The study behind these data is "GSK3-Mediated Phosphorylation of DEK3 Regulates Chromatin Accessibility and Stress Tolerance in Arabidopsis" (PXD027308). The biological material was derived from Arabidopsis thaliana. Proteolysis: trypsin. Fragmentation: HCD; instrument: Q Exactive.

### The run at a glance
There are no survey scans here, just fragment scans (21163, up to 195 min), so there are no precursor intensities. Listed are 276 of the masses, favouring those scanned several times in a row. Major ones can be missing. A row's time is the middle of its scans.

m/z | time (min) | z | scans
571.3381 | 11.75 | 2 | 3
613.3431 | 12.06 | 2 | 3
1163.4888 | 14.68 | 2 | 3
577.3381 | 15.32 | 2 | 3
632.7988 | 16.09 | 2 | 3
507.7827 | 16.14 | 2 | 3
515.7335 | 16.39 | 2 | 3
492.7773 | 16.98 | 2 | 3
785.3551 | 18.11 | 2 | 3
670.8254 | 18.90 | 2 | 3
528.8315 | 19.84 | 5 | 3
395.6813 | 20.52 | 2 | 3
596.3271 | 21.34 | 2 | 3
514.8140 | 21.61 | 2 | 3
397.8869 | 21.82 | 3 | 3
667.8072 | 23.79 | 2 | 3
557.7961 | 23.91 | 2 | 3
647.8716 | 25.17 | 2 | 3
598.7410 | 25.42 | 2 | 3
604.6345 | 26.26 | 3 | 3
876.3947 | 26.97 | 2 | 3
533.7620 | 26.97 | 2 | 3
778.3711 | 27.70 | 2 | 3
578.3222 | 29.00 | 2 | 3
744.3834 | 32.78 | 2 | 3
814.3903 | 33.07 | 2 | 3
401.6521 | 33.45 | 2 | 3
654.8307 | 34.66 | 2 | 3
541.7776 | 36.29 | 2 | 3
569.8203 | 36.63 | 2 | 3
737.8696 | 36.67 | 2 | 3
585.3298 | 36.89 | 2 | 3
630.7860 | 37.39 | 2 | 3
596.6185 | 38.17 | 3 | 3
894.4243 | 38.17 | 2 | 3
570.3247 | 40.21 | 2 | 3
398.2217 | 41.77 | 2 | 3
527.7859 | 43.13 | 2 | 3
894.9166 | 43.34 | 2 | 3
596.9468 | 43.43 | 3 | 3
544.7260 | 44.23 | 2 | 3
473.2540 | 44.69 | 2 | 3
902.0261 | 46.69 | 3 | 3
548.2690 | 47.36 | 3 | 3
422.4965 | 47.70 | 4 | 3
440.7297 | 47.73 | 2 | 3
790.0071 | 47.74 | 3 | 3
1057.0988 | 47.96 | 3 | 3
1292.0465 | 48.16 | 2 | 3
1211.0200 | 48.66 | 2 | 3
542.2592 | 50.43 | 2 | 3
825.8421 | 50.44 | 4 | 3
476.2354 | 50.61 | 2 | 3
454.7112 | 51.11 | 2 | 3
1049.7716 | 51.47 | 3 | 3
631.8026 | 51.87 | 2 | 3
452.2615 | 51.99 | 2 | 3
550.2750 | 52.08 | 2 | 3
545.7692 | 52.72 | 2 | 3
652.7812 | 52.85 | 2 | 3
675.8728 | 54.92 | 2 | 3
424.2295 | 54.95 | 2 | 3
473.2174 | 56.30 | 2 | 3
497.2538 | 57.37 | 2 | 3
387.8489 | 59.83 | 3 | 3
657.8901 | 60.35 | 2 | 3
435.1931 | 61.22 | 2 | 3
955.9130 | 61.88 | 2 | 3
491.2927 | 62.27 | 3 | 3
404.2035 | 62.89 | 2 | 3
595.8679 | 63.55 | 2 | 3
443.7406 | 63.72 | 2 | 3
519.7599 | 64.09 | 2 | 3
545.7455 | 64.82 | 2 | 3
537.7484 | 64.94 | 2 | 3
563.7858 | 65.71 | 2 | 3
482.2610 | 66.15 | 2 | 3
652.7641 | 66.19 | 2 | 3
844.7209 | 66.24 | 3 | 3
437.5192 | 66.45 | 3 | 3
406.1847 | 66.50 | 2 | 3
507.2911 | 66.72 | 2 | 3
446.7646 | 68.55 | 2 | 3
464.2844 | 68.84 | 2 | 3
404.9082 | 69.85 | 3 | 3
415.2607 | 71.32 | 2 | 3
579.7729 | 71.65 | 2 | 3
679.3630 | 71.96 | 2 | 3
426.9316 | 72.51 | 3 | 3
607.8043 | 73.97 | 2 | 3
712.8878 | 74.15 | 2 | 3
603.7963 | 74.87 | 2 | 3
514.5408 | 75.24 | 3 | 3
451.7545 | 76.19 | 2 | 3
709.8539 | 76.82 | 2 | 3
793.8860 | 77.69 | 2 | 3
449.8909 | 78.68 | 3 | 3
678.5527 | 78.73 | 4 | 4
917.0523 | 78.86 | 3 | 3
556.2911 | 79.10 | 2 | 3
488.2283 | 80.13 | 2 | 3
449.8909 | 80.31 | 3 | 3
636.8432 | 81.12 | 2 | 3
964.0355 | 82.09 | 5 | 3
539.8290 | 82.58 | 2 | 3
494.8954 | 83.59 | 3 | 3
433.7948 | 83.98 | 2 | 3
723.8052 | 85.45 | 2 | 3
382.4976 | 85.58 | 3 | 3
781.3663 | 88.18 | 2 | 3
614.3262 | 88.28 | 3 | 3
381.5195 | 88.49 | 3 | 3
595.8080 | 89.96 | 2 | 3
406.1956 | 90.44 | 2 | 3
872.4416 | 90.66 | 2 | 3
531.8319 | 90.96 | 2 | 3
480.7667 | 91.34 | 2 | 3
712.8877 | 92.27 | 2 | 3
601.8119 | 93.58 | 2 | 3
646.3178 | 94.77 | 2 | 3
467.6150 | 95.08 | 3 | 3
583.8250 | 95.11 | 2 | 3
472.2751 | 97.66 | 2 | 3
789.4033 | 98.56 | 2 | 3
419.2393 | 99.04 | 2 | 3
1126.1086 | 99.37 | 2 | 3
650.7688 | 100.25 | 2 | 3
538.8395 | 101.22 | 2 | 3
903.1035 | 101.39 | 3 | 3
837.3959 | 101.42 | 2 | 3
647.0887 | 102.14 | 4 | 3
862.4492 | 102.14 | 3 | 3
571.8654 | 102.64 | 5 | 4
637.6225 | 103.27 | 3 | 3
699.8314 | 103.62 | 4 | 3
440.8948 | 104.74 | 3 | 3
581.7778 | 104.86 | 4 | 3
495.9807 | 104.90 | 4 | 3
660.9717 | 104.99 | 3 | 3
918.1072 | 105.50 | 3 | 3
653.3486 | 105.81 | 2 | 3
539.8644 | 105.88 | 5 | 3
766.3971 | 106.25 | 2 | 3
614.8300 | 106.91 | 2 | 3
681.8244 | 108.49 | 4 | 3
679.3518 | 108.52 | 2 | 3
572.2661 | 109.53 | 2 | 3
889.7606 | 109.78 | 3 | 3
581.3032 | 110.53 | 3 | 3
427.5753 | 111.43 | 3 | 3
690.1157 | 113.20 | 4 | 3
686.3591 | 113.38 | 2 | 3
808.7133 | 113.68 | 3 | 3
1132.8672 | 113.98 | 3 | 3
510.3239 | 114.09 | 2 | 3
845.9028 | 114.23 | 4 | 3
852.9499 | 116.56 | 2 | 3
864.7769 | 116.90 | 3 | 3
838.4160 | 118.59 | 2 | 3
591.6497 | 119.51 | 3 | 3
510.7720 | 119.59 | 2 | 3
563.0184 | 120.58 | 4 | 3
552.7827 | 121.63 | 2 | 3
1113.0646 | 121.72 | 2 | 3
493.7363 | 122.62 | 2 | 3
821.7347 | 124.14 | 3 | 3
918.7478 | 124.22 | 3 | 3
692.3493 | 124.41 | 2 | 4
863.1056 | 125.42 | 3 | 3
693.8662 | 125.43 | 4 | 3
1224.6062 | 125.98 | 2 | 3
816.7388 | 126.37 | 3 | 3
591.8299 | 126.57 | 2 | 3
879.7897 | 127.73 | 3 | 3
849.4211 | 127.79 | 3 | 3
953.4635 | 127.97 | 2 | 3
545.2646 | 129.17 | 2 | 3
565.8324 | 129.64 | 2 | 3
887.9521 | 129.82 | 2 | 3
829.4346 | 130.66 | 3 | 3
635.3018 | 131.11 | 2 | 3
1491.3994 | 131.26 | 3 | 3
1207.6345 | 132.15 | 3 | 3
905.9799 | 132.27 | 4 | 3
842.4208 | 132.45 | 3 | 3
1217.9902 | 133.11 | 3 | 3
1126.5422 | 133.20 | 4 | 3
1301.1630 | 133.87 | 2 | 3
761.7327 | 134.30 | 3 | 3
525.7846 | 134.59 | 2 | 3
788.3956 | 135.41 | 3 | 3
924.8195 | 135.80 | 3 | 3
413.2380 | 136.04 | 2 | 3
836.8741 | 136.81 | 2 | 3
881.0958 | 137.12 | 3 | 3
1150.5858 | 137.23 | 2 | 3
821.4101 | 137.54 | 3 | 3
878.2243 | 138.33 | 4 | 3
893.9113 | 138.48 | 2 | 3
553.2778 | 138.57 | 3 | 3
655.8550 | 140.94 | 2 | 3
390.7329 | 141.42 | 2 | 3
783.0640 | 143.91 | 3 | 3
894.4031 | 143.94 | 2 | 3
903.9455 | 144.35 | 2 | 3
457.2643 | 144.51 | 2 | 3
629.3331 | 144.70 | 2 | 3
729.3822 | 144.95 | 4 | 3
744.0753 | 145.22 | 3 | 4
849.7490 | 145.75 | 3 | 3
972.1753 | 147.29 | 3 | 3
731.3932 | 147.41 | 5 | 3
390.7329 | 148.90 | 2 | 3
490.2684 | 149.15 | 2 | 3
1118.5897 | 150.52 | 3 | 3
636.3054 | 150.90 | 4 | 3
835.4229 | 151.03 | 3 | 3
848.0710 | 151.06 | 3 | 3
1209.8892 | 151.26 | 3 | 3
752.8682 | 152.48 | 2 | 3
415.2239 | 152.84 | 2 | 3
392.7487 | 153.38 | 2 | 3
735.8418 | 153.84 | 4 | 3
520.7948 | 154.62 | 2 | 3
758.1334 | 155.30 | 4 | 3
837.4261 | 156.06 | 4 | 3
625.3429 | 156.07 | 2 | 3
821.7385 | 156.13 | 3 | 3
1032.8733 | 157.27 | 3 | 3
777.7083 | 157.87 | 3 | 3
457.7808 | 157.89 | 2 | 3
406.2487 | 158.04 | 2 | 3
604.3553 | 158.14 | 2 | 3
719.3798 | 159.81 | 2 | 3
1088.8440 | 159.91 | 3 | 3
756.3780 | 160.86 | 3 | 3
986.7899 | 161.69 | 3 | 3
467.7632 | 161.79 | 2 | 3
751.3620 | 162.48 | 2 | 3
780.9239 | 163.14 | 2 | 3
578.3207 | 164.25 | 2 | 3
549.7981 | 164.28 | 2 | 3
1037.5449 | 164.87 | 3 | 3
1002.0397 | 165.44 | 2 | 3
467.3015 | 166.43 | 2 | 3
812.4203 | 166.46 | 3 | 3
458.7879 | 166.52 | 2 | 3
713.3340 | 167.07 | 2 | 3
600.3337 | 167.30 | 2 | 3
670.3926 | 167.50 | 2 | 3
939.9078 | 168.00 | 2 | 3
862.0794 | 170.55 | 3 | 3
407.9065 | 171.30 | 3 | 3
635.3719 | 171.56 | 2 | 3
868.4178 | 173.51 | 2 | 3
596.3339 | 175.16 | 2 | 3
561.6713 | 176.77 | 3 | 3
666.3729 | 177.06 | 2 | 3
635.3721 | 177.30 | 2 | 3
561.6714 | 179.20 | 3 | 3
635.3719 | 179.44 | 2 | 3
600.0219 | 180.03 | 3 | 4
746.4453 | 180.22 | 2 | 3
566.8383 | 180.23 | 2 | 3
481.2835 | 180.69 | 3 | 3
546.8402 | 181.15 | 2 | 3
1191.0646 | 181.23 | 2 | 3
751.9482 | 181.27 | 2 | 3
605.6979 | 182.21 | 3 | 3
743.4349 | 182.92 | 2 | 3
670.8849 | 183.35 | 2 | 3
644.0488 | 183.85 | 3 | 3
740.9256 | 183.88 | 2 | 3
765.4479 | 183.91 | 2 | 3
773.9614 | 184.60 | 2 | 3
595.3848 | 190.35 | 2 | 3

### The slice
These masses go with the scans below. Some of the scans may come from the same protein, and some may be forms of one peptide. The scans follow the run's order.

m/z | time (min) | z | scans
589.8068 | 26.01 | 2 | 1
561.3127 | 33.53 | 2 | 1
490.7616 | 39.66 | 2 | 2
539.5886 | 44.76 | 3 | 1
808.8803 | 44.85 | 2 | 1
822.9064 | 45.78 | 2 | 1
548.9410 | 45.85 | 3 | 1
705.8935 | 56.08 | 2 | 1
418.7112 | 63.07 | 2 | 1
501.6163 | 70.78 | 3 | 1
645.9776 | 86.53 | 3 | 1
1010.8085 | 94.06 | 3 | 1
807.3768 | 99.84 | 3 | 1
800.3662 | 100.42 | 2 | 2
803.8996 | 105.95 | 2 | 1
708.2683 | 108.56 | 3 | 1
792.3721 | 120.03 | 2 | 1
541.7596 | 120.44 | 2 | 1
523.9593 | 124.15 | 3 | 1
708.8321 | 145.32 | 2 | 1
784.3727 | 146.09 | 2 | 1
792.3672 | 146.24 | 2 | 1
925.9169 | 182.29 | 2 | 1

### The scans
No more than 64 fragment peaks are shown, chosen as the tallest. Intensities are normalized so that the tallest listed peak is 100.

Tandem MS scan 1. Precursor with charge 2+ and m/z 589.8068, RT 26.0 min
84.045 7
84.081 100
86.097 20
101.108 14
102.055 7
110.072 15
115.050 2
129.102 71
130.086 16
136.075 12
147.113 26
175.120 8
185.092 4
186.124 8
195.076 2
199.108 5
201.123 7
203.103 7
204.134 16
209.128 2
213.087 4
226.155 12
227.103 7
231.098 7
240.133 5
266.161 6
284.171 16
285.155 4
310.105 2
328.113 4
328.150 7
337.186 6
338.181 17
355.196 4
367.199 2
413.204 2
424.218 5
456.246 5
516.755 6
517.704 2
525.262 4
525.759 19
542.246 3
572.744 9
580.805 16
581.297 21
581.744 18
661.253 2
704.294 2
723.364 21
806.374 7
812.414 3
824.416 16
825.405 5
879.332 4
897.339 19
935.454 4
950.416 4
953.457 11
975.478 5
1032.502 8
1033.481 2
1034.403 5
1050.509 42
Ion assignments: 84.045 is imm(E-H2O) | 84.081 is imm(K-NH3) | 101.108 is a1 | 102.055 is imm(E) | 129.102 is y1-H2O | 130.086 is y1-NH3 | 136.075 is imm(Y) | 147.113 is y1 | 185.092 is int(TT-H2O) | 186.124 is y2-H2O | 199.108 is int(TP) | 203.103 is int(TT) | 204.134 is y2 | 209.128 is b2-NH3 | 213.087 is int(ET-H2O) | 226.155 is b2 | 227.103 is int(PE) | 231.098 is int(ET) | 328.150 is int(PET) | 337.186 is b3-H2O | 355.196 is b3 | 367.199 is y3 | 424.218 is y4 | 456.246 is b4 | 516.755 is b10^2 | 525.262 is y5 | 525.759 is y10^2 | 580.805 is prec-H2O^2 | 581.297 is prec-NH3^2 | 723.364 is y7 | 812.414 is b8 | 824.416 is y8 | 935.454 is y9-H2O | 953.457 is y9 | 975.478 is b9 | 1032.502 is b10 | 1033.481 is y10-NH3 | 1050.509 is y10
Sequences that fit:
* KPETPTTGYGK	99%
Protein: hypothetical protein (AT9943_LOCUS15017, A0A7G2EVP2)

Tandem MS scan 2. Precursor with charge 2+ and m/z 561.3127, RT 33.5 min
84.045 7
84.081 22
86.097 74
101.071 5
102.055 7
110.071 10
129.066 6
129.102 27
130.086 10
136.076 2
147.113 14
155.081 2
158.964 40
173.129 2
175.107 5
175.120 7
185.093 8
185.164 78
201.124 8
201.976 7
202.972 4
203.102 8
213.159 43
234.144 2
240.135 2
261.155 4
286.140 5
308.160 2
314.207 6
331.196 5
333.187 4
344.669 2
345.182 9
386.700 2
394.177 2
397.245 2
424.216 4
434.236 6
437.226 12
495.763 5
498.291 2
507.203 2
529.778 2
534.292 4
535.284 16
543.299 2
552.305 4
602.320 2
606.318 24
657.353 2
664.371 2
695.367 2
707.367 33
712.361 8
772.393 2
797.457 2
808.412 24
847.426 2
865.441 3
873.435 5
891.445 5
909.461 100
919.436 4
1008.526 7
Ion assignments: 86.097 is imm(L/I) | 173.129 is int(VT-CO) | 175.107 is int(TT-CO) | 175.120 is y1 | 185.093 is int(TT-H2O) | 185.164 is a2 | 201.124 is int(VT) | 203.102 is int(TT) | 213.159 is b2 | 314.207 is b3 | 333.187 is y3 | 345.182 is y7-H2O^2 | 397.245 is b4-H2O | 434.236 is y4 | 495.763 is y10-H2O^2 | 498.291 is b5-H2O | 535.284 is y5 | 552.305 is prec-H2O^2 | 606.318 is y6 | 707.367 is y7 | 808.412 is y8 | 891.445 is y9-H2O | 909.461 is y9 | 1008.526 is y10
Sequences that fit:
* IVTTTATTSAR	99%
Protein: Uncharacterized protein T2O9.90 (T2O9.90, Q9M1D2)

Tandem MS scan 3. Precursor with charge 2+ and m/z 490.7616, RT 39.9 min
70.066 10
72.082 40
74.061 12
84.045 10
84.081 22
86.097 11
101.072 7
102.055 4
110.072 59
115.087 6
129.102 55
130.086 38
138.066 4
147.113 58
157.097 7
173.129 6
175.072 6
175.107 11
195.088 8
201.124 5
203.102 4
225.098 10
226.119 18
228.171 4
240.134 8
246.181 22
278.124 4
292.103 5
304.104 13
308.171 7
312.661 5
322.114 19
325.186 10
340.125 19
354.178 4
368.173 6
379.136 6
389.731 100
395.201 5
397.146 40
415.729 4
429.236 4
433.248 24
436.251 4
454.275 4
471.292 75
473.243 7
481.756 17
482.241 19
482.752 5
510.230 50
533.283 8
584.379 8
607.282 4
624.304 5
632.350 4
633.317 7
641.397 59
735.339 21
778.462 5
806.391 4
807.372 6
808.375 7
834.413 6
Ion assignments: 70.066 is imm(P) | 72.082 is imm(V) | 84.045 is imm(Q-NH3) | 84.081 is imm(K-NH3) | 86.097 is imm(L/I) | 101.072 is imm(Q) | 110.072 is imm(H) | 129.102 is y1-H2O | 130.086 is y1-NH3 | 147.113 is y1 | 175.072 is a2 | 195.088 is int(HG) | 225.098 is int(SH) | 226.119 is int(PQ) | 228.171 is y2-H2O | 246.181 is y2 | 308.171 is int(HGI) | 322.114 is b3-H2O | 325.186 is int(PQV) | 340.125 is b3 | 368.173 is b7^2 | 379.136 is b4-H2O | 389.731 is y7^2 | 395.201 is int(SHGI) | 397.146 is b4 | 433.248 is y8^2 | 471.292 is y4 | 481.756 is prec-H2O^2 | 510.230 is b5 | 584.379 is y5 | 607.282 is b6 | 641.397 is y6 | 735.339 is b7 | 778.462 is y7 | 834.413 is b8
Sequences that fit:
* DSHGIPQVK	99%
Protein: Small ribosomal subunit protein uS15z (RPS13A, P59223) (or a close relative)

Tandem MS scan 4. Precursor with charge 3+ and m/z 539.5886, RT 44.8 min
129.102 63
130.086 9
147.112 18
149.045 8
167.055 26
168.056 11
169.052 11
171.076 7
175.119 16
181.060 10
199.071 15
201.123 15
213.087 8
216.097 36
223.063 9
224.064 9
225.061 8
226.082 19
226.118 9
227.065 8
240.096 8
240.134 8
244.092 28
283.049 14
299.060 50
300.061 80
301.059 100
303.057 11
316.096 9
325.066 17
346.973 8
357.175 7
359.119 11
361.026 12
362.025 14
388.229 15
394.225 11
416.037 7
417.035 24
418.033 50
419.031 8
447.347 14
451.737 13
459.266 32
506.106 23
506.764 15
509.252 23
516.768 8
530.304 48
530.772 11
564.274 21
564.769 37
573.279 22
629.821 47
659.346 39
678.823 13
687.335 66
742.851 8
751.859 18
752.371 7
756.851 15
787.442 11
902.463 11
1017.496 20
Ion assignments: 175.119 is y1 | 216.097 is a2 | 226.082 is b2-H2O | 227.065 is b2-NH3 | 244.092 is b2 | 357.175 is int(DLQ) | 359.119 is b3 | 388.229 is y3 | 394.225 is y7^2 | 451.737 is y8^2 | 459.266 is y4 | 509.252 is y9^2 | 530.304 is y5 | 564.274 is y10-H2O^2 | 564.769 is y10-NH3^2 | 573.279 is y10^2 | 629.821 is y11^2 | 659.346 is y6 | 678.823 is y12-NH3^2 | 687.335 is y12^2 | 742.851 is y13-H2O^2 | 751.859 is y13^2 | 787.442 is y7 | 902.463 is y8 | 1017.496 is y9
Sequences that fit:
* NEDLQDDKEAANVR	99%
Protein: Sister-chromatid cohesion protein 3 (SCC3, O82265)

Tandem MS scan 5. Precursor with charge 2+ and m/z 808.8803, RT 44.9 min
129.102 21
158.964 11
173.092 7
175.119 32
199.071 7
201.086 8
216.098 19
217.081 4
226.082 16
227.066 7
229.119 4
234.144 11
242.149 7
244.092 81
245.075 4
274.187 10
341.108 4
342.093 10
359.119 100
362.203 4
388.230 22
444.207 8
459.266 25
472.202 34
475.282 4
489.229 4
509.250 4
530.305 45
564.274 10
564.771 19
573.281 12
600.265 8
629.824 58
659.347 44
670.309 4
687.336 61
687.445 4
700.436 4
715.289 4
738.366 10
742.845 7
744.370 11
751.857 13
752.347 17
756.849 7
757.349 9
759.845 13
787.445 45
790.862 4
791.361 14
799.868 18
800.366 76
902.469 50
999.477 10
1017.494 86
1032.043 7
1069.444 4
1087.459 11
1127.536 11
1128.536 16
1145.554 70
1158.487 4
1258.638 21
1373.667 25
Same neutral mass as scan 4, in a different charge state and at about the same time. Recurring here: that scan's y7, y8, y9, y9^2, y10^2, y11^2, y12^2 and y13^2.
Ion assignments: 173.092 is int(EA-CO) | 175.119 is y1 | 201.086 is int(EA) | 216.098 is a2 | 217.081 is int(ED-CO) | 226.082 is b2-H2O | 227.066 is b2-NH3 | 229.119 is int(DL) | 242.149 is int(LQ) | 244.092 is b2 | 245.075 is int(ED) | 274.187 is y2 | 341.108 is b3-H2O | 342.093 is b3-NH3 | 359.119 is b3 | 388.230 is y3 | 444.207 is a4 | 459.266 is y4 | 472.202 is b4 | 509.250 is y9^2 | 530.305 is y5 | 564.274 is y10-H2O^2 | 564.771 is y10-NH3^2 | 573.281 is y10^2 | 600.265 is b5 | 629.824 is y11^2 | 659.347 is y6 | 687.336 is y12^2 | 715.289 is b6 | 742.845 is y13-H2O^2 | 751.857 is y13^2 | 787.445 is y7 | 799.868 is prec-H2O^2 | 800.366 is prec-NH3^2 | 902.469 is y8 | 999.477 is y9-H2O | 1017.494 is y9 | 1069.444 is b9-H2O | 1087.459 is b9 | 1127.536 is y10-H2O | 1128.536 is y10-NH3 | 1145.554 is y10 | 1158.487 is b10 | 1258.638 is y11 | 1373.667 is y12
Sequences that fit:
* NEDLQDDKEAANVR	99%
Protein: Sister-chromatid cohesion protein 3 (SCC3, O82265)

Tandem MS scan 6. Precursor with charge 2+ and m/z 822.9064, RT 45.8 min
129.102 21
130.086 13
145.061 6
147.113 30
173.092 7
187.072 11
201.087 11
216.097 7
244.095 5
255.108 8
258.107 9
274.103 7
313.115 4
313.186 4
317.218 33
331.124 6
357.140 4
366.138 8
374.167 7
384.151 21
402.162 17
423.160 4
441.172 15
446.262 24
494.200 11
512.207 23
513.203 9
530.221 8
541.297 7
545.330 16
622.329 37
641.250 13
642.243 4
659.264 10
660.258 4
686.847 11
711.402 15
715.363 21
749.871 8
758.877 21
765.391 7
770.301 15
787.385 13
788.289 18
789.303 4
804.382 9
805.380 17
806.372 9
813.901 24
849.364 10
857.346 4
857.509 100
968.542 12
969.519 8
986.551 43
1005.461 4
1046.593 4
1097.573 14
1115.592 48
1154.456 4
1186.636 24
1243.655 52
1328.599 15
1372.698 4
Ion assignments: 129.102 is y1-H2O | 130.086 is y1-NH3 | 145.061 is int(GS) | 147.113 is y1 | 173.092 is int(AE-CO) | 187.072 is int(GE) | 201.087 is int(AE) | 216.097 is b3 | 244.095 is int(GEG) | 255.108 is b4-H2O | 258.107 is int(EGA) | 274.103 is int(SGE) | 313.186 is int(PSK) | 317.218 is y3 | 331.124 is int(GSGE) | 374.167 is a5 | 384.151 is b5-H2O | 402.162 is b5 | 441.172 is b6-H2O | 446.262 is y4 | 512.207 is b7-H2O | 530.221 is b7 | 541.297 is int(PSKVE) | 545.330 is y5 | 622.329 is y12^2 | 641.250 is b8-H2O | 659.264 is b8 | 686.847 is y13^2 | 715.363 is y14^2 | 749.871 is y15-H2O^2 | 758.877 is y15^2 | 770.301 is b9-H2O | 787.385 is y16^2 | 813.901 is prec-H2O^2 | 857.509 is y8 | 968.542 is y9-H2O | 969.519 is y9-NH3 | 986.551 is y9 | 1097.573 is y10-H2O | 1115.592 is y10 | 1186.636 is y11 | 1243.655 is y12 | 1328.599 is b14 | 1372.698 is y13
Sequences that fit:
* AGSGEGAEEPSKVEGLK	99%
Protein: Methyl-CpG-binding domain-containing protein 10 (MBD10, Q9XI36)

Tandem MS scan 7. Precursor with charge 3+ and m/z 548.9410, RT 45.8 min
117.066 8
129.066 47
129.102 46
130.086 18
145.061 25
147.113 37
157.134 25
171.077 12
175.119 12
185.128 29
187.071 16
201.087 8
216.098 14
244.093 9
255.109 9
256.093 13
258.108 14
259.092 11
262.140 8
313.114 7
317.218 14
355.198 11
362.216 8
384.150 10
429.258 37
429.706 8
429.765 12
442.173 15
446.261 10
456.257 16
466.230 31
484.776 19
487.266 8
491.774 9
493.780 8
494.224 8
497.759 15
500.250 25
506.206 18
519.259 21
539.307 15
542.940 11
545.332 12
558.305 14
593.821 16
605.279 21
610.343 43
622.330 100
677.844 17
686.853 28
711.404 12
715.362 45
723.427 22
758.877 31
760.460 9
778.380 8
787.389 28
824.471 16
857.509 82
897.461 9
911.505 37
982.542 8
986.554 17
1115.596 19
The same neutral mass as scan 6, in a different charge state and at about the same time. The peaks in common include that scan's y8, y9, y10, y12^2, y13^2, y14^2, y15^2 and y16^2.
Ion assignments: 117.066 is int(GS-CO) | 129.066 is b2 | 129.102 is y1-H2O | 130.086 is y1-NH3 | 145.061 is int(GS) | 147.113 is y1 | 187.071 is int(GE) | 201.087 is int(AE) | 216.098 is b3 | 244.093 is int(GEG) | 255.109 is b4-H2O | 258.108 is int(EGA) | 259.092 is int(EE) | 317.218 is y3 | 384.150 is b5-H2O | 429.258 is y8^2 | 446.261 is y4 | 484.776 is y9-H2O^2 | 493.780 is y9^2 | 542.940 is prec-H2O^3 | 545.332 is y5 | 558.305 is y10^2 | 593.821 is y11^2 | 622.330 is y12^2 | 677.844 is y13-H2O^2 | 686.853 is y13^2 | 715.362 is y14^2 | 758.877 is y15^2 | 760.460 is y7 | 778.380 is y16-H2O^2 | 787.389 is y16^2 | 857.509 is y8 | 986.554 is y9 | 1115.596 is y10
Sequences that fit:
* AGSGEGAEEPSKVEGLK	99%
Protein: Methyl-CpG-binding domain-containing protein 10 (MBD10, Q9XI36)

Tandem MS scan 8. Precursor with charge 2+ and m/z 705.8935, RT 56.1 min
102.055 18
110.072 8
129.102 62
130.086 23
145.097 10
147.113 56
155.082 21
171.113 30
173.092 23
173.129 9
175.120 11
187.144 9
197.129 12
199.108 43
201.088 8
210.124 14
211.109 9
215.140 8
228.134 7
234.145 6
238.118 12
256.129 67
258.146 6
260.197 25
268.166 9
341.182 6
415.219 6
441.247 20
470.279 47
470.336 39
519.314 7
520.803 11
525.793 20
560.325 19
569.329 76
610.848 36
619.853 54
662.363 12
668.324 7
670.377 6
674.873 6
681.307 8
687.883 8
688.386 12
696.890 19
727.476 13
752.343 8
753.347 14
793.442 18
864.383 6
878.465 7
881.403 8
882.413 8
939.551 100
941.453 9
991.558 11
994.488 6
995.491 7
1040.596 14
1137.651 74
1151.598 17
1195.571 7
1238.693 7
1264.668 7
Ion assignments: 102.055 is imm(E) | 129.102 is y1-H2O | 130.086 is y1-NH3 | 145.097 is a2 | 147.113 is y1 | 155.082 is b2-H2O | 171.113 is int(TP-CO) | 173.092 is b2 | 199.108 is int(TP) | 256.129 is b3-H2O | 258.146 is int(KE) | 260.197 is y2 | 341.182 is int(PDK) | 470.279 is y8^2 | 470.336 is y4 | 520.803 is y9^2 | 560.325 is y10-H2O^2 | 569.329 is y10^2 | 610.848 is y11-H2O^2 | 619.853 is y11^2 | 668.324 is int(PTPDKE) | 670.377 is y12^2 | 696.890 is prec-H2O^2 | 727.476 is y6 | 939.551 is y8 | 941.453 is b9 | 1040.596 is y9 | 1137.651 is y10 | 1151.598 is b11 | 1238.693 is y11 | 1264.668 is b12
Sequences that fit:
* ATTPTPDKEPLLK	99%
Protein: Methyl-CpG-binding domain-containing protein 10 (MBD10, Q9XI36)

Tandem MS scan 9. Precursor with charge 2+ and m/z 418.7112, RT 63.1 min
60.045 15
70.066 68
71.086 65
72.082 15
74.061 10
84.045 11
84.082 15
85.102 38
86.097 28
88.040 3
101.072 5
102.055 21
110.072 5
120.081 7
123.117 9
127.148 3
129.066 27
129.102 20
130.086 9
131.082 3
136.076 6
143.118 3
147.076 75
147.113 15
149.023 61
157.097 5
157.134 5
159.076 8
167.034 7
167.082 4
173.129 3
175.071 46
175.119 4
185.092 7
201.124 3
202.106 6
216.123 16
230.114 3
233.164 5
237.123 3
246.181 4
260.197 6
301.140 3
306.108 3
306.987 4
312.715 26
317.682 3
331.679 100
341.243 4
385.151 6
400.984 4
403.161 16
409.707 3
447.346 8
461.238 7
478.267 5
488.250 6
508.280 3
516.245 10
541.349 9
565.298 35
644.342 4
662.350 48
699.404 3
Ion assignments: 60.045 is a1 | 70.066 is imm(P) | 84.082 is imm(K-NH3) | 86.097 is imm(L/I) | 129.102 is y1-H2O | 130.086 is y1-NH3 | 147.076 is a2 | 147.113 is y1 | 157.097 is int(SP-CO) | 167.082 is int(SP-H2O) | 175.071 is b2 | 185.092 is int(SP) | 260.197 is y2 | 306.108 is int(SW[Dioxidation]) | 331.679 is y5^2 | 385.151 is int(PSW[Dioxidation]-H2O) | 403.161 is int(PSW[Dioxidation]) | 409.707 is prec-H2O^2 | 461.238 is y3-NH3 | 478.267 is y3 | 516.245 is int(PSW[Dioxidation]L) | 565.298 is y4 | 644.342 is y5-H2O | 662.350 is y5
Sequences that fit:
* SSPSW[Dioxidation]LK	90%
Protein: Small ribosomal subunit protein uS15z (RPS13A, P59223) (or a close relative)

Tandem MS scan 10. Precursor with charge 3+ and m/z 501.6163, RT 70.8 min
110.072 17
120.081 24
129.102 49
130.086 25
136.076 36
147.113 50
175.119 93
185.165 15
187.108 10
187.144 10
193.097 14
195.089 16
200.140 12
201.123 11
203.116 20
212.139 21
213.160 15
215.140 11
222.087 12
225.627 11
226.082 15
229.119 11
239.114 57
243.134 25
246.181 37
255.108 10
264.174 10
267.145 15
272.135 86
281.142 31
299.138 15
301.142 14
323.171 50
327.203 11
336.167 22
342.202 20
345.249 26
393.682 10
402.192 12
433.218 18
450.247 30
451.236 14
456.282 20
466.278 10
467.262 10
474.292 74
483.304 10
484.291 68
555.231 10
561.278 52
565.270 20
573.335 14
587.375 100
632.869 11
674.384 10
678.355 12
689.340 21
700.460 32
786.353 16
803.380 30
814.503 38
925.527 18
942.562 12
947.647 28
Ion assignments: 110.072 is imm(H) | 129.102 is y1-H2O | 130.086 is y1-NH3 | 147.113 is y1 | 201.123 is int(EV-CO) | 215.140 is int(IE-CO) | 229.119 is int(EV) | 239.114 is b2 | 243.134 is int(IE) | 246.181 is y2 | 272.135 is b5-H2O^2 | 281.142 is b5^2 | 323.171 is int(PPQ) | 336.167 is b3 | 342.202 is int(IEV) | 345.249 is y3 | 393.682 is b7-NH3^2 | 402.192 is b7^2 | 433.218 is b4 | 456.282 is y4-H2O | 474.292 is y4 | 561.278 is b5 | 565.270 is int(PPQQN) | 587.375 is y5 | 632.869 is y11^2 | 678.355 is int(PPQQNL) | 689.340 is b6 | 700.460 is y6 | 786.353 is b7-NH3 | 803.380 is b7 | 814.503 is y7 | 925.527 is y8-NH3 | 942.562 is y8
Sequences that fit:
* THPPQQNLIEVVK	99%
Protein: Sister-chromatid cohesion protein 3 (SCC3, O82265)

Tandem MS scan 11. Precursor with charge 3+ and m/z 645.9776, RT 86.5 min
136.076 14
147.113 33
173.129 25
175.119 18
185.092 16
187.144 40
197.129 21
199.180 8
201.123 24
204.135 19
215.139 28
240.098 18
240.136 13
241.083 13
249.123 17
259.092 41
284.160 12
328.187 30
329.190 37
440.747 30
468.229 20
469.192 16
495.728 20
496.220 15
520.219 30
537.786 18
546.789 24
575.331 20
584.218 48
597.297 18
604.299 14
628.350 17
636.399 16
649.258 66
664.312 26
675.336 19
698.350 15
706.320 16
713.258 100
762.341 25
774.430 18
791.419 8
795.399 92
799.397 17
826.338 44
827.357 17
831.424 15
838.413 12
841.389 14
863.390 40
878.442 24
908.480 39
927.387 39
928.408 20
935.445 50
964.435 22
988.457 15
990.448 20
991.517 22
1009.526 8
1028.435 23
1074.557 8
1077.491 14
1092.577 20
Ion assignments: 173.129 is a2 | 175.119 is y1 | 201.123 is b2 | 469.192 is y3 | 520.219 is y4-CH4SO | 546.789 is b10-H2O^2 | 584.218 is y4 | 649.258 is y5-CH4SO | 713.258 is y5 | 762.341 is y6-CH4SO | 795.399 is b7 | 826.338 is y6 | 863.390 is y7-CH4SO | 908.480 is b8 | 927.387 is y7 | 964.435 is y8-CH4SO | 991.517 is b9-H2O | 1009.526 is b9 | 1028.435 is y8 | 1092.577 is b10-H2O
Sequences that fit:
* LSVTHEQITTLEDM[Oxidation]M[Oxidation]R	99%
Protein: Sister-chromatid cohesion protein 3 (SCC3, O82265)

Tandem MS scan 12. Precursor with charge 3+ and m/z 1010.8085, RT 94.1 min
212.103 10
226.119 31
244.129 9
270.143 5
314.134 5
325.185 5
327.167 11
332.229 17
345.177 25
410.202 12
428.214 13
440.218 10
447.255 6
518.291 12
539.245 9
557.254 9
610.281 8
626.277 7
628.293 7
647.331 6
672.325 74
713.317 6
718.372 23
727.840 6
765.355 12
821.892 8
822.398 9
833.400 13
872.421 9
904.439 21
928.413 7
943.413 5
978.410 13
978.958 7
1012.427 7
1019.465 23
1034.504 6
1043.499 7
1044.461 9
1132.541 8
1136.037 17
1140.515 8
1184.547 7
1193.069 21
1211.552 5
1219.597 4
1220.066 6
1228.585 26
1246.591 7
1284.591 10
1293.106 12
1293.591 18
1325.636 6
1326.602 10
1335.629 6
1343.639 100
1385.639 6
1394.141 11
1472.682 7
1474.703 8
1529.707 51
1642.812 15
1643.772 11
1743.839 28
Ion assignments: 212.103 is int(PN) | 226.119 is b3-H2O | 244.129 is b3 | 325.185 is int(PNL) | 327.167 is b4-H2O | 332.229 is y3 | 345.177 is b4 | 428.214 is b5-H2O | 447.255 is y4 | 518.291 is y5 | 557.254 is b6-H2O | 626.277 is int(PNLDAD) | 628.293 is b7-H2O | 647.331 is y6 | 672.325 is y13^2 | 718.372 is y7 | 727.840 is y14-H2O^2 | 765.355 is y15^2 | 821.892 is y16^2 | 822.398 is y16^2 M+1 | 833.400 is y8 | 872.421 is y17^2 | 904.439 is y9 | 1019.465 is y10 | 1034.504 is y20-NH3^2 | 1132.541 is y11 | 1136.037 is y22^2 | 1184.547 is y23-NH3^2 | 1193.069 is y23^2 | 1220.066 is y24-NH3^2 | 1228.585 is y24^2 | 1246.591 is y12 | 1284.591 is y25-NH3^2 | 1293.106 is y25^2 | 1325.636 is y13-H2O | 1326.602 is y13-NH3 | 1343.639 is y13 | 1385.639 is y27-NH3^2 | 1394.141 is y27^2 | 1472.682 is y14 | 1529.707 is y15 | 1743.839 is y17
Sequences that fit:
* GSVTTEANGEQNVTLGEPNLDADAEADKGK	99%
Protein: Methyl-CpG-binding domain-containing protein 10 (MBD10, Q9XI36)

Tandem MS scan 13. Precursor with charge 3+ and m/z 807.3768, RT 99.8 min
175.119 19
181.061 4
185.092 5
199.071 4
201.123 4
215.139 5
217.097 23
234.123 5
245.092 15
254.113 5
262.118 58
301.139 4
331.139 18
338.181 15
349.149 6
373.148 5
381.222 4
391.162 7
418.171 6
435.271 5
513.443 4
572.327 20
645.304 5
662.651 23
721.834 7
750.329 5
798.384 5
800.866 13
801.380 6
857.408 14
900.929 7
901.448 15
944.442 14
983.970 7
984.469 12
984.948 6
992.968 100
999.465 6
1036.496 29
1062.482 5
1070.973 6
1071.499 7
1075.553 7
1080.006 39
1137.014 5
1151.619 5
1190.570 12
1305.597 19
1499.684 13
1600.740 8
Ion assignments: 175.119 is y1 | 185.092 is int(SP) | 201.123 is int(SL) | 215.139 is int(LT) | 234.123 is a2 | 245.092 is b2-NH3 | 262.118 is b2 | 331.139 is b3-H2O | 349.149 is b3 | 418.171 is b4-H2O | 435.271 is y3 | 572.327 is y4 | 721.834 is y12^2 | 800.866 is y14^2 | 801.380 is prec-H2O^3 | 857.408 is y15^2 | 900.929 is y16^2 | 944.442 is y17^2 | 983.970 is y18-H2O^2 | 984.469 is y18-NH3^2 | 992.968 is y18^2 | 1036.496 is y19^2 | 1071.499 is y20-NH3^2 | 1075.553 is y9 | 1080.006 is y20^2 | 1137.014 is y21^2 | 1190.570 is y10 | 1305.597 is y11 | 1499.684 is y13 | 1600.740 is y14
Sequences that fit:
* FNSSPSSLTGHDDSSSEIHIFR	99%
Protein: Sister-chromatid cohesion protein 3 (SCC3, O82265)

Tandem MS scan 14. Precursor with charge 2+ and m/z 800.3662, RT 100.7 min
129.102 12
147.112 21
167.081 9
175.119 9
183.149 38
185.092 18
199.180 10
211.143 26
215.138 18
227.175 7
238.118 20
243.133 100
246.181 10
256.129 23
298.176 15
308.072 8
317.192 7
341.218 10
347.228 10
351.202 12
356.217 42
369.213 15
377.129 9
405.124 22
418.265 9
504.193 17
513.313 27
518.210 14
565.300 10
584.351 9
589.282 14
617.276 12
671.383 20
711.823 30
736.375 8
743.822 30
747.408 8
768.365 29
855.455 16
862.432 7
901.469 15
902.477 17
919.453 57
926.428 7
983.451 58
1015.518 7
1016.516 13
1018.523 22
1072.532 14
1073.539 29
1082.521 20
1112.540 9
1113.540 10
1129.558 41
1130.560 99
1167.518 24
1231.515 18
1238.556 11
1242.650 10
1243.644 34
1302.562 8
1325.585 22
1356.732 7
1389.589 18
Ion assignments: 129.102 is y1-H2O | 147.112 is y1 | 183.149 is a2 | 211.143 is b2 | 238.118 is int(PSA-H2O) | 246.181 is y2 | 256.129 is int(PSA) | 298.176 is b3 | 308.072 is int(SAC[+45.9877]) | 341.218 is a4 | 347.228 is y3 | 351.202 is b4-H2O | 369.213 is b4 | 377.129 is int(AC[+45.9877]VG) | 405.124 is int(PSAC[+45.9877]) | 418.265 is y4 | 504.193 is int(PSAC[+45.9877]V) | 518.210 is b5 | 565.300 is y5 | 589.282 is a6 | 617.276 is b6 | 711.823 is y14-CH4SO^2 | 743.822 is y14^2 | 747.408 is y7-CH4SO | 768.365 is prec-CH4SO^2 | 862.432 is y8-CH4SO | 919.453 is y9-CH4SO | 926.428 is y8 | 983.451 is y9 | 1018.523 is y10-CH4SO | 1082.521 is y10 | 1167.518 is y11-CH4SO | 1231.515 is y11 | 1238.556 is y12-CH4SO | 1302.562 is y12 | 1325.585 is y13-CH4SO | 1389.589 is y13
Sequences that fit:
* LPSAC[+45.9877]VGDM[+15.9949]VM[+15.9949]ATVK	90%
Protein: Large ribosomal subunit protein uL14x/uL14z/uL14y (RPL23A, P49690)

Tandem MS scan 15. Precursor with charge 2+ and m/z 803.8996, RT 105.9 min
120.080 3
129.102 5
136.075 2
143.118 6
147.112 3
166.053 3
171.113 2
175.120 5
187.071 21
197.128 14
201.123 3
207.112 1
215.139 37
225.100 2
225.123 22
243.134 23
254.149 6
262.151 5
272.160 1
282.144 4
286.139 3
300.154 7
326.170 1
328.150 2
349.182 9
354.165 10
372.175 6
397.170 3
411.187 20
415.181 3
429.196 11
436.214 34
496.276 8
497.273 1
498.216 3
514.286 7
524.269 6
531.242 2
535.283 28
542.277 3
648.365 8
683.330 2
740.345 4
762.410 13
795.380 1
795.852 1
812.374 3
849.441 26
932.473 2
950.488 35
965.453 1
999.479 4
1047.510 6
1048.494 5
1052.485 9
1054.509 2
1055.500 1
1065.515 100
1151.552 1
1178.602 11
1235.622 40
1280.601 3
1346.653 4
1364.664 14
Ion assignments: 143.118 is int(GI-CO) | 171.113 is int(GI) | 175.120 is y1 | 187.071 is int(EG) | 215.139 is a2 | 225.123 is b2-H2O | 243.134 is b2 | 262.151 is y2 | 282.144 is int(LEG-H2O) | 286.139 is int(GID) | 300.154 is int(LEG) | 349.182 is y3 | 354.165 is b3-H2O | 372.175 is b3 | 411.187 is b4-H2O | 415.181 is int(EGID) | 429.196 is b4 | 436.214 is y4 | 514.286 is a5 | 524.269 is b5-H2O | 535.283 is y5 | 542.277 is b5 | 648.365 is y6 | 740.345 is b7-H2O | 762.410 is y7 | 795.380 is prec-NH3^2 | 849.441 is y8 | 932.473 is y9-H2O | 950.488 is y9 | 1047.510 is y10-H2O | 1048.494 is y10-NH3 | 1054.509 is b10-H2O | 1065.515 is y10 | 1178.602 is y11 | 1235.622 is y12 | 1346.653 is y13-H2O | 1364.664 is y13
Sequences that fit:
* ELEGIDTSNIVSSSR	99%
Protein: hypothetical protein (AT9943_LOCUS15017, A0A7G2EVP2)

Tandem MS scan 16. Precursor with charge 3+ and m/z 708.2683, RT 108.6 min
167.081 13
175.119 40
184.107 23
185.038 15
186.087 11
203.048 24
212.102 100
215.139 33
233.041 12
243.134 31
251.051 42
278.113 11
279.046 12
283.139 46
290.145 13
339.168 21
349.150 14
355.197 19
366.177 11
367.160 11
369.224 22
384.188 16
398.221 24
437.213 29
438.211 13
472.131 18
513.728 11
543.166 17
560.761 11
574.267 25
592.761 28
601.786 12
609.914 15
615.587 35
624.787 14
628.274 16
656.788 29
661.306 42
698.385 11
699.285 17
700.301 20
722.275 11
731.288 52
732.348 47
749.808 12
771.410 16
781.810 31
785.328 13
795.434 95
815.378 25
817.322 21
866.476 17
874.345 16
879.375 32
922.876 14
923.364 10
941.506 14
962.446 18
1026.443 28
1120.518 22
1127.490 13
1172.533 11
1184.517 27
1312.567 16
Ion assignments: 175.119 is y1 | 184.107 is int(PN-CO) | 186.087 is int(NA) | 212.102 is int(PN) | 251.051 is a2 | 279.046 is b2 | 283.139 is int(PNA) | 290.145 is y2 | 384.188 is int(PNAT) | 437.213 is y3 | 472.131 is b4-H2O | 513.728 is y8^2 | 543.166 is b5-H2O | 560.761 is y10-CH4SO^2 | 574.267 is y4 | 592.761 is y10^2 | 615.587 is y17^3 | 624.787 is y12-CH4SO^2 | 628.274 is y11^2 | 656.788 is y12^2 | 661.306 is y5 | 699.285 is y13-CH4SO^2 | 722.275 is y13-H2O^2 | 731.288 is y13^2 | 732.348 is y6 | 749.808 is y14-CH4SO^2 | 781.810 is y14^2 | 785.328 is y15-CH4SO^2 | 815.378 is y7-CH4SO | 817.322 is y15^2 | 874.345 is y16^2 | 879.375 is y7 | 922.876 is y17^2 | 962.446 is y8-CH4SO | 1026.443 is y8 | 1120.518 is y10-CH4SO | 1127.490 is y9 | 1184.517 is y10 | 1312.567 is y12
Sequences that fit:
* EC[+45.9877]PNATC[+45.9877]GAGTFM[+15.9949]ASHFDR	90%
Protein: Ubiquitin-ribosomal protein eS31y fusion protein (RPS27AB, P59232) (or a close relative)

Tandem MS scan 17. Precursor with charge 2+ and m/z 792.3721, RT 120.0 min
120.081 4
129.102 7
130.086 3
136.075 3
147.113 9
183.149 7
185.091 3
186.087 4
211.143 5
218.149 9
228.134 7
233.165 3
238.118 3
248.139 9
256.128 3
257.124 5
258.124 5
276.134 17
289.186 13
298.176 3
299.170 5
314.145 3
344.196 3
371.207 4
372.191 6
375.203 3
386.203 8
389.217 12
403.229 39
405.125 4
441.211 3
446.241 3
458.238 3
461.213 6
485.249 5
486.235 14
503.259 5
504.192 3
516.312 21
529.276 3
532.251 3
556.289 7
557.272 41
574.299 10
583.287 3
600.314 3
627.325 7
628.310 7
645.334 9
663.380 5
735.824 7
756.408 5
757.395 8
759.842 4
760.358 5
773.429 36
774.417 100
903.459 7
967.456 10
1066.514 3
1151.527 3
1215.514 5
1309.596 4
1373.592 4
Ion assignments: 129.102 is y1-H2O | 130.086 is y1-NH3 | 147.113 is y1 | 183.149 is a2 | 211.143 is b2 | 298.176 is b3 | 735.824 is y14^2 | 903.459 is y9-CH4SO | 967.456 is y9 | 1066.514 is y10 | 1151.527 is y11-CH4SO | 1215.514 is y11 | 1309.596 is y13-CH4SO | 1373.592 is y13
Sequences that fit:
* LPSAC[+45.9877]VGDMVM[+15.9949]ATVK	45%
* LPSAC[+45.9877]VGDM[+15.9949]VMATVK	45%
The peaks do not settle the modification site.
Protein: Large ribosomal subunit protein uL14x/uL14z/uL14y (RPL23A, P49690)

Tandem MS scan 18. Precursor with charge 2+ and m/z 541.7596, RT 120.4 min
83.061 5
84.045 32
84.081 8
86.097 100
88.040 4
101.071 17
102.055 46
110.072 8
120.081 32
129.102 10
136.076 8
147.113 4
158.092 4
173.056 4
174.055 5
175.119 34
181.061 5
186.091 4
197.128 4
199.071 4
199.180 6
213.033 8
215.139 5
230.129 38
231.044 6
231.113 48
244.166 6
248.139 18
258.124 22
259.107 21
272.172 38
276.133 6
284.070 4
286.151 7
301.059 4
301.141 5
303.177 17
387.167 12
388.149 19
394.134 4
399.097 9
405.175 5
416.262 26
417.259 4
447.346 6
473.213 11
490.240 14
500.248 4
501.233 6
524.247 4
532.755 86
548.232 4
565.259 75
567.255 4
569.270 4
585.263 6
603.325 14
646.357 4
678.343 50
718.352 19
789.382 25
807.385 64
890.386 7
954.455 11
Ion assignments: 84.045 is imm(E-H2O) | 86.097 is imm(L/I) | 101.071 is a1 | 102.055 is imm(E) | 120.081 is imm(F) | 158.092 is y1-NH3 | 175.119 is y1 | 248.139 is a2 | 258.124 is b2-H2O | 259.107 is b2-NH3 | 276.133 is b2 | 286.151 is y2-NH3 | 303.177 is y2 | 387.167 is b3-H2O | 388.149 is b3-NH3 | 405.175 is b3 | 416.262 is y3 | 500.248 is b4-H2O | 501.233 is b4-NH3 | 532.755 is prec-H2O^2 | 548.232 is y4-NH3 | 565.259 is y4 | 678.343 is y5 | 789.382 is y6-H2O | 807.385 is y6 | 890.386 is b7-H2O | 954.455 is y7
Sequences that fit:
* QFELC[+45.9877]LQR	90%
Protein: GLABROUS1 enhancer-binding protein-like (GEBPL, Q9SB42)

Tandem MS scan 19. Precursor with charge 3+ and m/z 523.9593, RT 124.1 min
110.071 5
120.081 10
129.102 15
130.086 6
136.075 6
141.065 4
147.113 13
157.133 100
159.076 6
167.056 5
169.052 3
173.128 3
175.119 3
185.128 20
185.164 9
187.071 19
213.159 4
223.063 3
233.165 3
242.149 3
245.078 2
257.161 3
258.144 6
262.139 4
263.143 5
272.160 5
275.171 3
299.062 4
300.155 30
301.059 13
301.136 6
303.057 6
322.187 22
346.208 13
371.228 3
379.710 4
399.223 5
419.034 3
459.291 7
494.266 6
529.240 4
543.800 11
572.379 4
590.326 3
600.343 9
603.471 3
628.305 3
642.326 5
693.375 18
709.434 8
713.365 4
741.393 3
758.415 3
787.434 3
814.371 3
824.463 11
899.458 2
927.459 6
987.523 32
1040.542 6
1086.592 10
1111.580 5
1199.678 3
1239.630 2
Ion assignments: 110.071 is imm(H) | 129.102 is y1-H2O | 130.086 is y1-NH3 | 136.075 is imm(Y) | 147.113 is y1 | 157.133 is a2 | 159.076 is int(GE-CO) | 185.128 is b2 | 185.164 is int(LV-CO) | 187.071 is int(GE) | 213.159 is int(LV) | 242.149 is b3 | 257.161 is y2-H2O | 258.144 is y2-NH3 | 275.171 is y2 | 300.155 is int(IGE) | 346.208 is y3 | 399.223 is int(GELV) | 459.291 is y4 | 494.266 is y8^2 | 529.240 is int(YDHL) | 543.800 is y9^2 | 572.379 is y5 | 600.343 is y10^2 | 693.375 is y12^2 | 709.434 is y6 | 824.463 is y7 | 987.523 is y8 | 1086.592 is y9 | 1111.580 is b10 | 1199.678 is y10
Sequences that fit:
* AIGELVYDHLIAQK	99%
Protein: Sister-chromatid cohesion protein 3 (SCC3, O82265)

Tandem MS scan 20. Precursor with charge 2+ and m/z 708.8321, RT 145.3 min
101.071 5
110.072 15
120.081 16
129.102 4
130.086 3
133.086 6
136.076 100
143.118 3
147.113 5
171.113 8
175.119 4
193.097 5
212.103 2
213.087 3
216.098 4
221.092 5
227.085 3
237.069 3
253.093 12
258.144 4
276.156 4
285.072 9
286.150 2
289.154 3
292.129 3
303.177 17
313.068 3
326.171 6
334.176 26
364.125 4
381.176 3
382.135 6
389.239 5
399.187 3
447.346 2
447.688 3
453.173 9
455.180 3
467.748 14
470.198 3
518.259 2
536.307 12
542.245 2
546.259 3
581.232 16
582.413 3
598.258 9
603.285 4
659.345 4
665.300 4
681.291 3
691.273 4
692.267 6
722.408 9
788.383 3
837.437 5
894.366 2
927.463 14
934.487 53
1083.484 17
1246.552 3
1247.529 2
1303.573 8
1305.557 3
Ion assignments: 120.081 is imm(F) | 129.102 is y1-H2O | 130.086 is y1-NH3 | 136.076 is imm(Y) | 143.118 is a2 | 147.113 is y1 | 171.113 is b2 | 193.097 is int(GY-CO) | 213.087 is int(PD) | 221.092 is int(GY) | 258.144 is y2-H2O | 276.156 is y2 | 285.072 is int(YC[+45.9877]-CO) | 313.068 is int(YC[+45.9877]) | 334.176 is b3 | 389.239 is y3 | 399.187 is int(PDSV) | 467.748 is y8^2 | 536.307 is y4 | 542.245 is y9^2 | 546.259 is int(PDSVF) | 722.408 is y6 | 837.437 is y7 | 934.487 is y8 | 1083.484 is y9 | 1246.552 is y10 | 1303.573 is y11
Sequences that fit:
* LGYC[+45.9877]PDSVFLEK	90%
Protein: Sister-chromatid cohesion protein 3 (SCC3, O82265)

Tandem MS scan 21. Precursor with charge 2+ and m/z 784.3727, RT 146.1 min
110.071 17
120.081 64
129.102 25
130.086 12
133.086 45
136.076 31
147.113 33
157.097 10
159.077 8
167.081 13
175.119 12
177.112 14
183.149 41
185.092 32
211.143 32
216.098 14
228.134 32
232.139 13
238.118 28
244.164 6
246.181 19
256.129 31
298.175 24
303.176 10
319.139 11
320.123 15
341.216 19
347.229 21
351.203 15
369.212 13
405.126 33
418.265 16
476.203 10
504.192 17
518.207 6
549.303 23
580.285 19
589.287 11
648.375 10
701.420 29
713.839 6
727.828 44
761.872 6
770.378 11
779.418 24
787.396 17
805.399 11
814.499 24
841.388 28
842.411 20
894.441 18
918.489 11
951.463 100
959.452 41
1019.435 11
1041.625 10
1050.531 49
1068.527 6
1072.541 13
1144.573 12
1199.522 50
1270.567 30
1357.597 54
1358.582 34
Relative to scan 14, the neutral mass is about 31.99 Da lighter. The peaks in common include that scan's b2, b3, b4, b5, y1, y2, y3 and y4. Moved by the same mass: scan 14's y8 to 894.441, y9 to 951.463, y10 to 1050.531, y11 to 1199.522, y12 to 1270.567.
Ion assignments: 129.102 is y1-H2O | 130.086 is y1-NH3 | 147.113 is y1 | 157.097 is int(VG) | 159.077 is int(SA) | 167.081 is int(PS-H2O) | 183.149 is a2 | 185.092 is int(PS) | 211.143 is b2 | 238.118 is int(PSA-H2O) | 246.181 is y2 | 256.129 is int(PSA) | 298.175 is b3 | 341.216 is a4 | 347.229 is y3 | 351.203 is b4-H2O | 369.212 is b4 | 405.126 is int(PSAC[+45.9877]) | 418.265 is y4 | 504.192 is int(PSAC[+45.9877]V) | 518.207 is b5 | 549.303 is y5 | 648.375 is y6 | 727.828 is y14^2 | 779.418 is y7 | 894.441 is y8 | 951.463 is y9 | 1019.435 is b10 | 1050.531 is y10 | 1199.522 is y11 | 1270.567 is y12 | 1357.597 is y13
Sequences that fit:
* LPSAC[+45.9877]VGDMVMATVK	90%
Protein: Large ribosomal subunit protein uL14x/uL14z/uL14y (RPL23A, P49690)

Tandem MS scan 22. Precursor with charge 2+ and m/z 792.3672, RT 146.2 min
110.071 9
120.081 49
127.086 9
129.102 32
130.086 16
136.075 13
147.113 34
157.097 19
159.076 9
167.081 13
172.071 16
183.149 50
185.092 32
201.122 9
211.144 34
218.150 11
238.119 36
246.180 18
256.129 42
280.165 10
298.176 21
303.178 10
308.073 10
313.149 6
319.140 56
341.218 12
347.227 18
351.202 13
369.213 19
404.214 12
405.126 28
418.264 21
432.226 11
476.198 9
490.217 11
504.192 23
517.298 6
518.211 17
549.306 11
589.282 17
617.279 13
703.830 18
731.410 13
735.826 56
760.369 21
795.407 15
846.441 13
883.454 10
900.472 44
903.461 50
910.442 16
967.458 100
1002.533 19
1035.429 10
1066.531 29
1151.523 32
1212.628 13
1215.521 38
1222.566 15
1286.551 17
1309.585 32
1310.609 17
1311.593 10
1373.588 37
Relative to scan 14, the neutral mass is about 16.00 Da lighter. Recurring here: that scan's b3, b4, b5, b6, y1, y2, y3 and y4. Shifted by that mass: scan 14's y5 to 549.306, y8 to 910.442, y9 to 967.458, y10 to 1066.531, y11 to 1215.521.
Ion assignments: 129.102 is y1-H2O | 130.086 is y1-NH3 | 147.113 is y1 | 157.097 is int(VG) | 159.076 is int(SA) | 167.081 is int(PS-H2O) | 183.149 is a2 | 185.092 is int(PS) | 201.122 is int(TV) | 211.144 is b2 | 238.119 is int(PSA-H2O) | 246.180 is y2 | 256.129 is int(PSA) | 280.165 is b3-H2O | 298.176 is b3 | 308.073 is int(SAC[+45.9877]) | 341.218 is a4 | 347.227 is y3 | 351.202 is b4-H2O | 369.213 is b4 | 405.126 is int(PSAC[+45.9877]) | 418.264 is y4 | 490.217 is a5 | 504.192 is int(PSAC[+45.9877]V) | 518.211 is b5 | 549.306 is y5 | 589.282 is a6 | 617.279 is b6 | 703.830 is y14-CH4SO^2 | 731.410 is y7-CH4SO | 735.826 is y14^2 | 760.369 is prec-CH4SO^2 | 795.407 is y7 | 846.441 is y8-CH4SO | 903.461 is y9-CH4SO | 910.442 is y8 | 967.458 is y9 | 1002.533 is y10-CH4SO | 1035.429 is b10 | 1066.531 is y10 | 1151.523 is y11-CH4SO | 1215.521 is y11 | 1222.566 is y12-CH4SO | 1286.551 is y12 | 1309.585 is y13-CH4SO | 1373.588 is y13
Sequences that fit:
* LPSAC[+45.9877]VGDM[+15.9949]VMATVK	90%
Protein: Large ribosomal subunit protein uL14x/uL14z/uL14y (RPL23A, P49690)

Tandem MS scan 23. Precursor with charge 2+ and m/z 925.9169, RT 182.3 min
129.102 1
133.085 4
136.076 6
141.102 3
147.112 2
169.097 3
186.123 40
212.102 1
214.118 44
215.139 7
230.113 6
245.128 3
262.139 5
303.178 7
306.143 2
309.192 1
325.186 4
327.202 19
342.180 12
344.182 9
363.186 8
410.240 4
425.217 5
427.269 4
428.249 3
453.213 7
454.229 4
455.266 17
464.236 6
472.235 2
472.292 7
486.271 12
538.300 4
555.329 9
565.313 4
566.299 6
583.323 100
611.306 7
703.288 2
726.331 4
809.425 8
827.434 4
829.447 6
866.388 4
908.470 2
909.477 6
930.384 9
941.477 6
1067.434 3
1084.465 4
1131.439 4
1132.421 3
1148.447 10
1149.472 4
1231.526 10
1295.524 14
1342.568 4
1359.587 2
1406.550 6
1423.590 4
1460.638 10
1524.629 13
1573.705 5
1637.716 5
Ion assignments: 129.102 is y1-H2O | 147.112 is y1 | 186.123 is a2 | 214.118 is b2 | 262.139 is y2 | 309.192 is b3-H2O | 327.202 is b3 | 363.186 is y3 | 410.240 is b4-H2O | 428.249 is b4 | 464.236 is y4 | 538.300 is b5-H2O | 611.306 is y5 | 703.288 is y11-H2O^2 | 726.331 is y6 | 866.388 is y8-CH4SO | 930.384 is y8 | 1131.439 is y9-NH3 | 1148.447 is y9 | 1231.526 is y10-CH4SO | 1295.524 is y10 | 1359.587 is y11-CH4SO | 1406.550 is y11-NH3 | 1423.590 is y11 | 1460.638 is y12-CH4SO | 1524.629 is y12 | 1573.705 is y13-CH4SO | 1637.716 is y13
Sequences that fit:
* NVLTQFW[Dioxidation]GM[Oxidation]DFTTDK	90%
Protein: Small ribosomal subunit protein eS1y (RPS3AB, Q42262)

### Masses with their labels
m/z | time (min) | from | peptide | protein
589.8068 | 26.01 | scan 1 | KPETPTTGYGK | hypothetical protein (A0A7G2EVP2)
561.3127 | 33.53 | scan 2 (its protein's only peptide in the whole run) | IVTTTATTSAR | T2O9.90 (rests on one peptide)
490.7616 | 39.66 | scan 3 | DSHGIPQVK | RPS13A (or a close relative)
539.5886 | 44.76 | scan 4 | NEDLQDDKEAANVR | SCC3
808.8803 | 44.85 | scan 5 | NEDLQDDKEAANVR | SCC3
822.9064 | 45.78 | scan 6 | AGSGEGAEEPSKVEGLK | MBD10
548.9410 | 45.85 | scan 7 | AGSGEGAEEPSKVEGLK | MBD10
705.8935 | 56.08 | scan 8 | ATTPTPDKEPLLK | MBD10
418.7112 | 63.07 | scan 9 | SSPSW[Dioxidation]LK | RPS13A (or a close relative)
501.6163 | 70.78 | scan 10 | THPPQQNLIEVVK | SCC3
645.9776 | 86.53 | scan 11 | LSVTHEQITTLEDM[Oxidation]M[Oxidation]R | SCC3
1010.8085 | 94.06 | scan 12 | GSVTTEANGEQNVTLGEPNLDADAEADKGK | MBD10
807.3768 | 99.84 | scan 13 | FNSSPSSLTGHDDSSSEIHIFR | SCC3
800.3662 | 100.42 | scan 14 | LPSAC[+45.9877]VGDM[+15.9949]VM[+15.9949]ATVK | RPL23A
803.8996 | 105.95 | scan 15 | ELEGIDTSNIVSSSR | hypothetical protein (A0A7G2EVP2)
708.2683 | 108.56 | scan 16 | EC[+45.9877]PNATC[+45.9877]GAGTFM[+15.9949]ASHFDR | RPS27AB (or a close relative)
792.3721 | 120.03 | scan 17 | LPSAC[+45.9877]VGDMVM[+15.9949]ATVK (site uncertain) | RPL23A
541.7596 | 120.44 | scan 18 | QFELC[+45.9877]LQR | GEBPL
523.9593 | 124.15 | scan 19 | AIGELVYDHLIAQK | SCC3
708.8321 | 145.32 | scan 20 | LGYC[+45.9877]PDSVFLEK | SCC3
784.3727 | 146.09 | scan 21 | LPSAC[+45.9877]VGDMVMATVK | RPL23A
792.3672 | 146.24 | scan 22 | LPSAC[+45.9877]VGDM[+15.9949]VMATVK | RPL23A
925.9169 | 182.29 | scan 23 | NVLTQFW[Dioxidation]GM[Oxidation]DFTTDK | RPS3AB

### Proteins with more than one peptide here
- Scans 1 and 15: 2 peptides of hypothetical protein (AT9943_LOCUS15017, A0A7G2EVP2). These scans cover residues 335-345 and 415-429 of its 504 residues.
- Scans 3 and 9: 2 peptides of Small ribosomal subunit protein uS15z (RPS13A, P59223). These scans cover residues 21-27 and 56-64 of its 151 residues. Each could also come from a close relative.
- Scans 4, 5, 10, 11, 13, 19 and 20: 6 peptides of Sister-chromatid cohesion protein 3 (SCC3, O82265). These scans cover residues 62-74, 253-268, 407-442, 788-799 and 1019-1032 of its 1098 residues.
- Scans 6, 7, 8 and 12: 3 peptides of Methyl-CpG-binding domain-containing protein 10 (MBD10, Q9XI36). These scans cover residues 87-99, 226-242 and 271-300 of its 384 residues.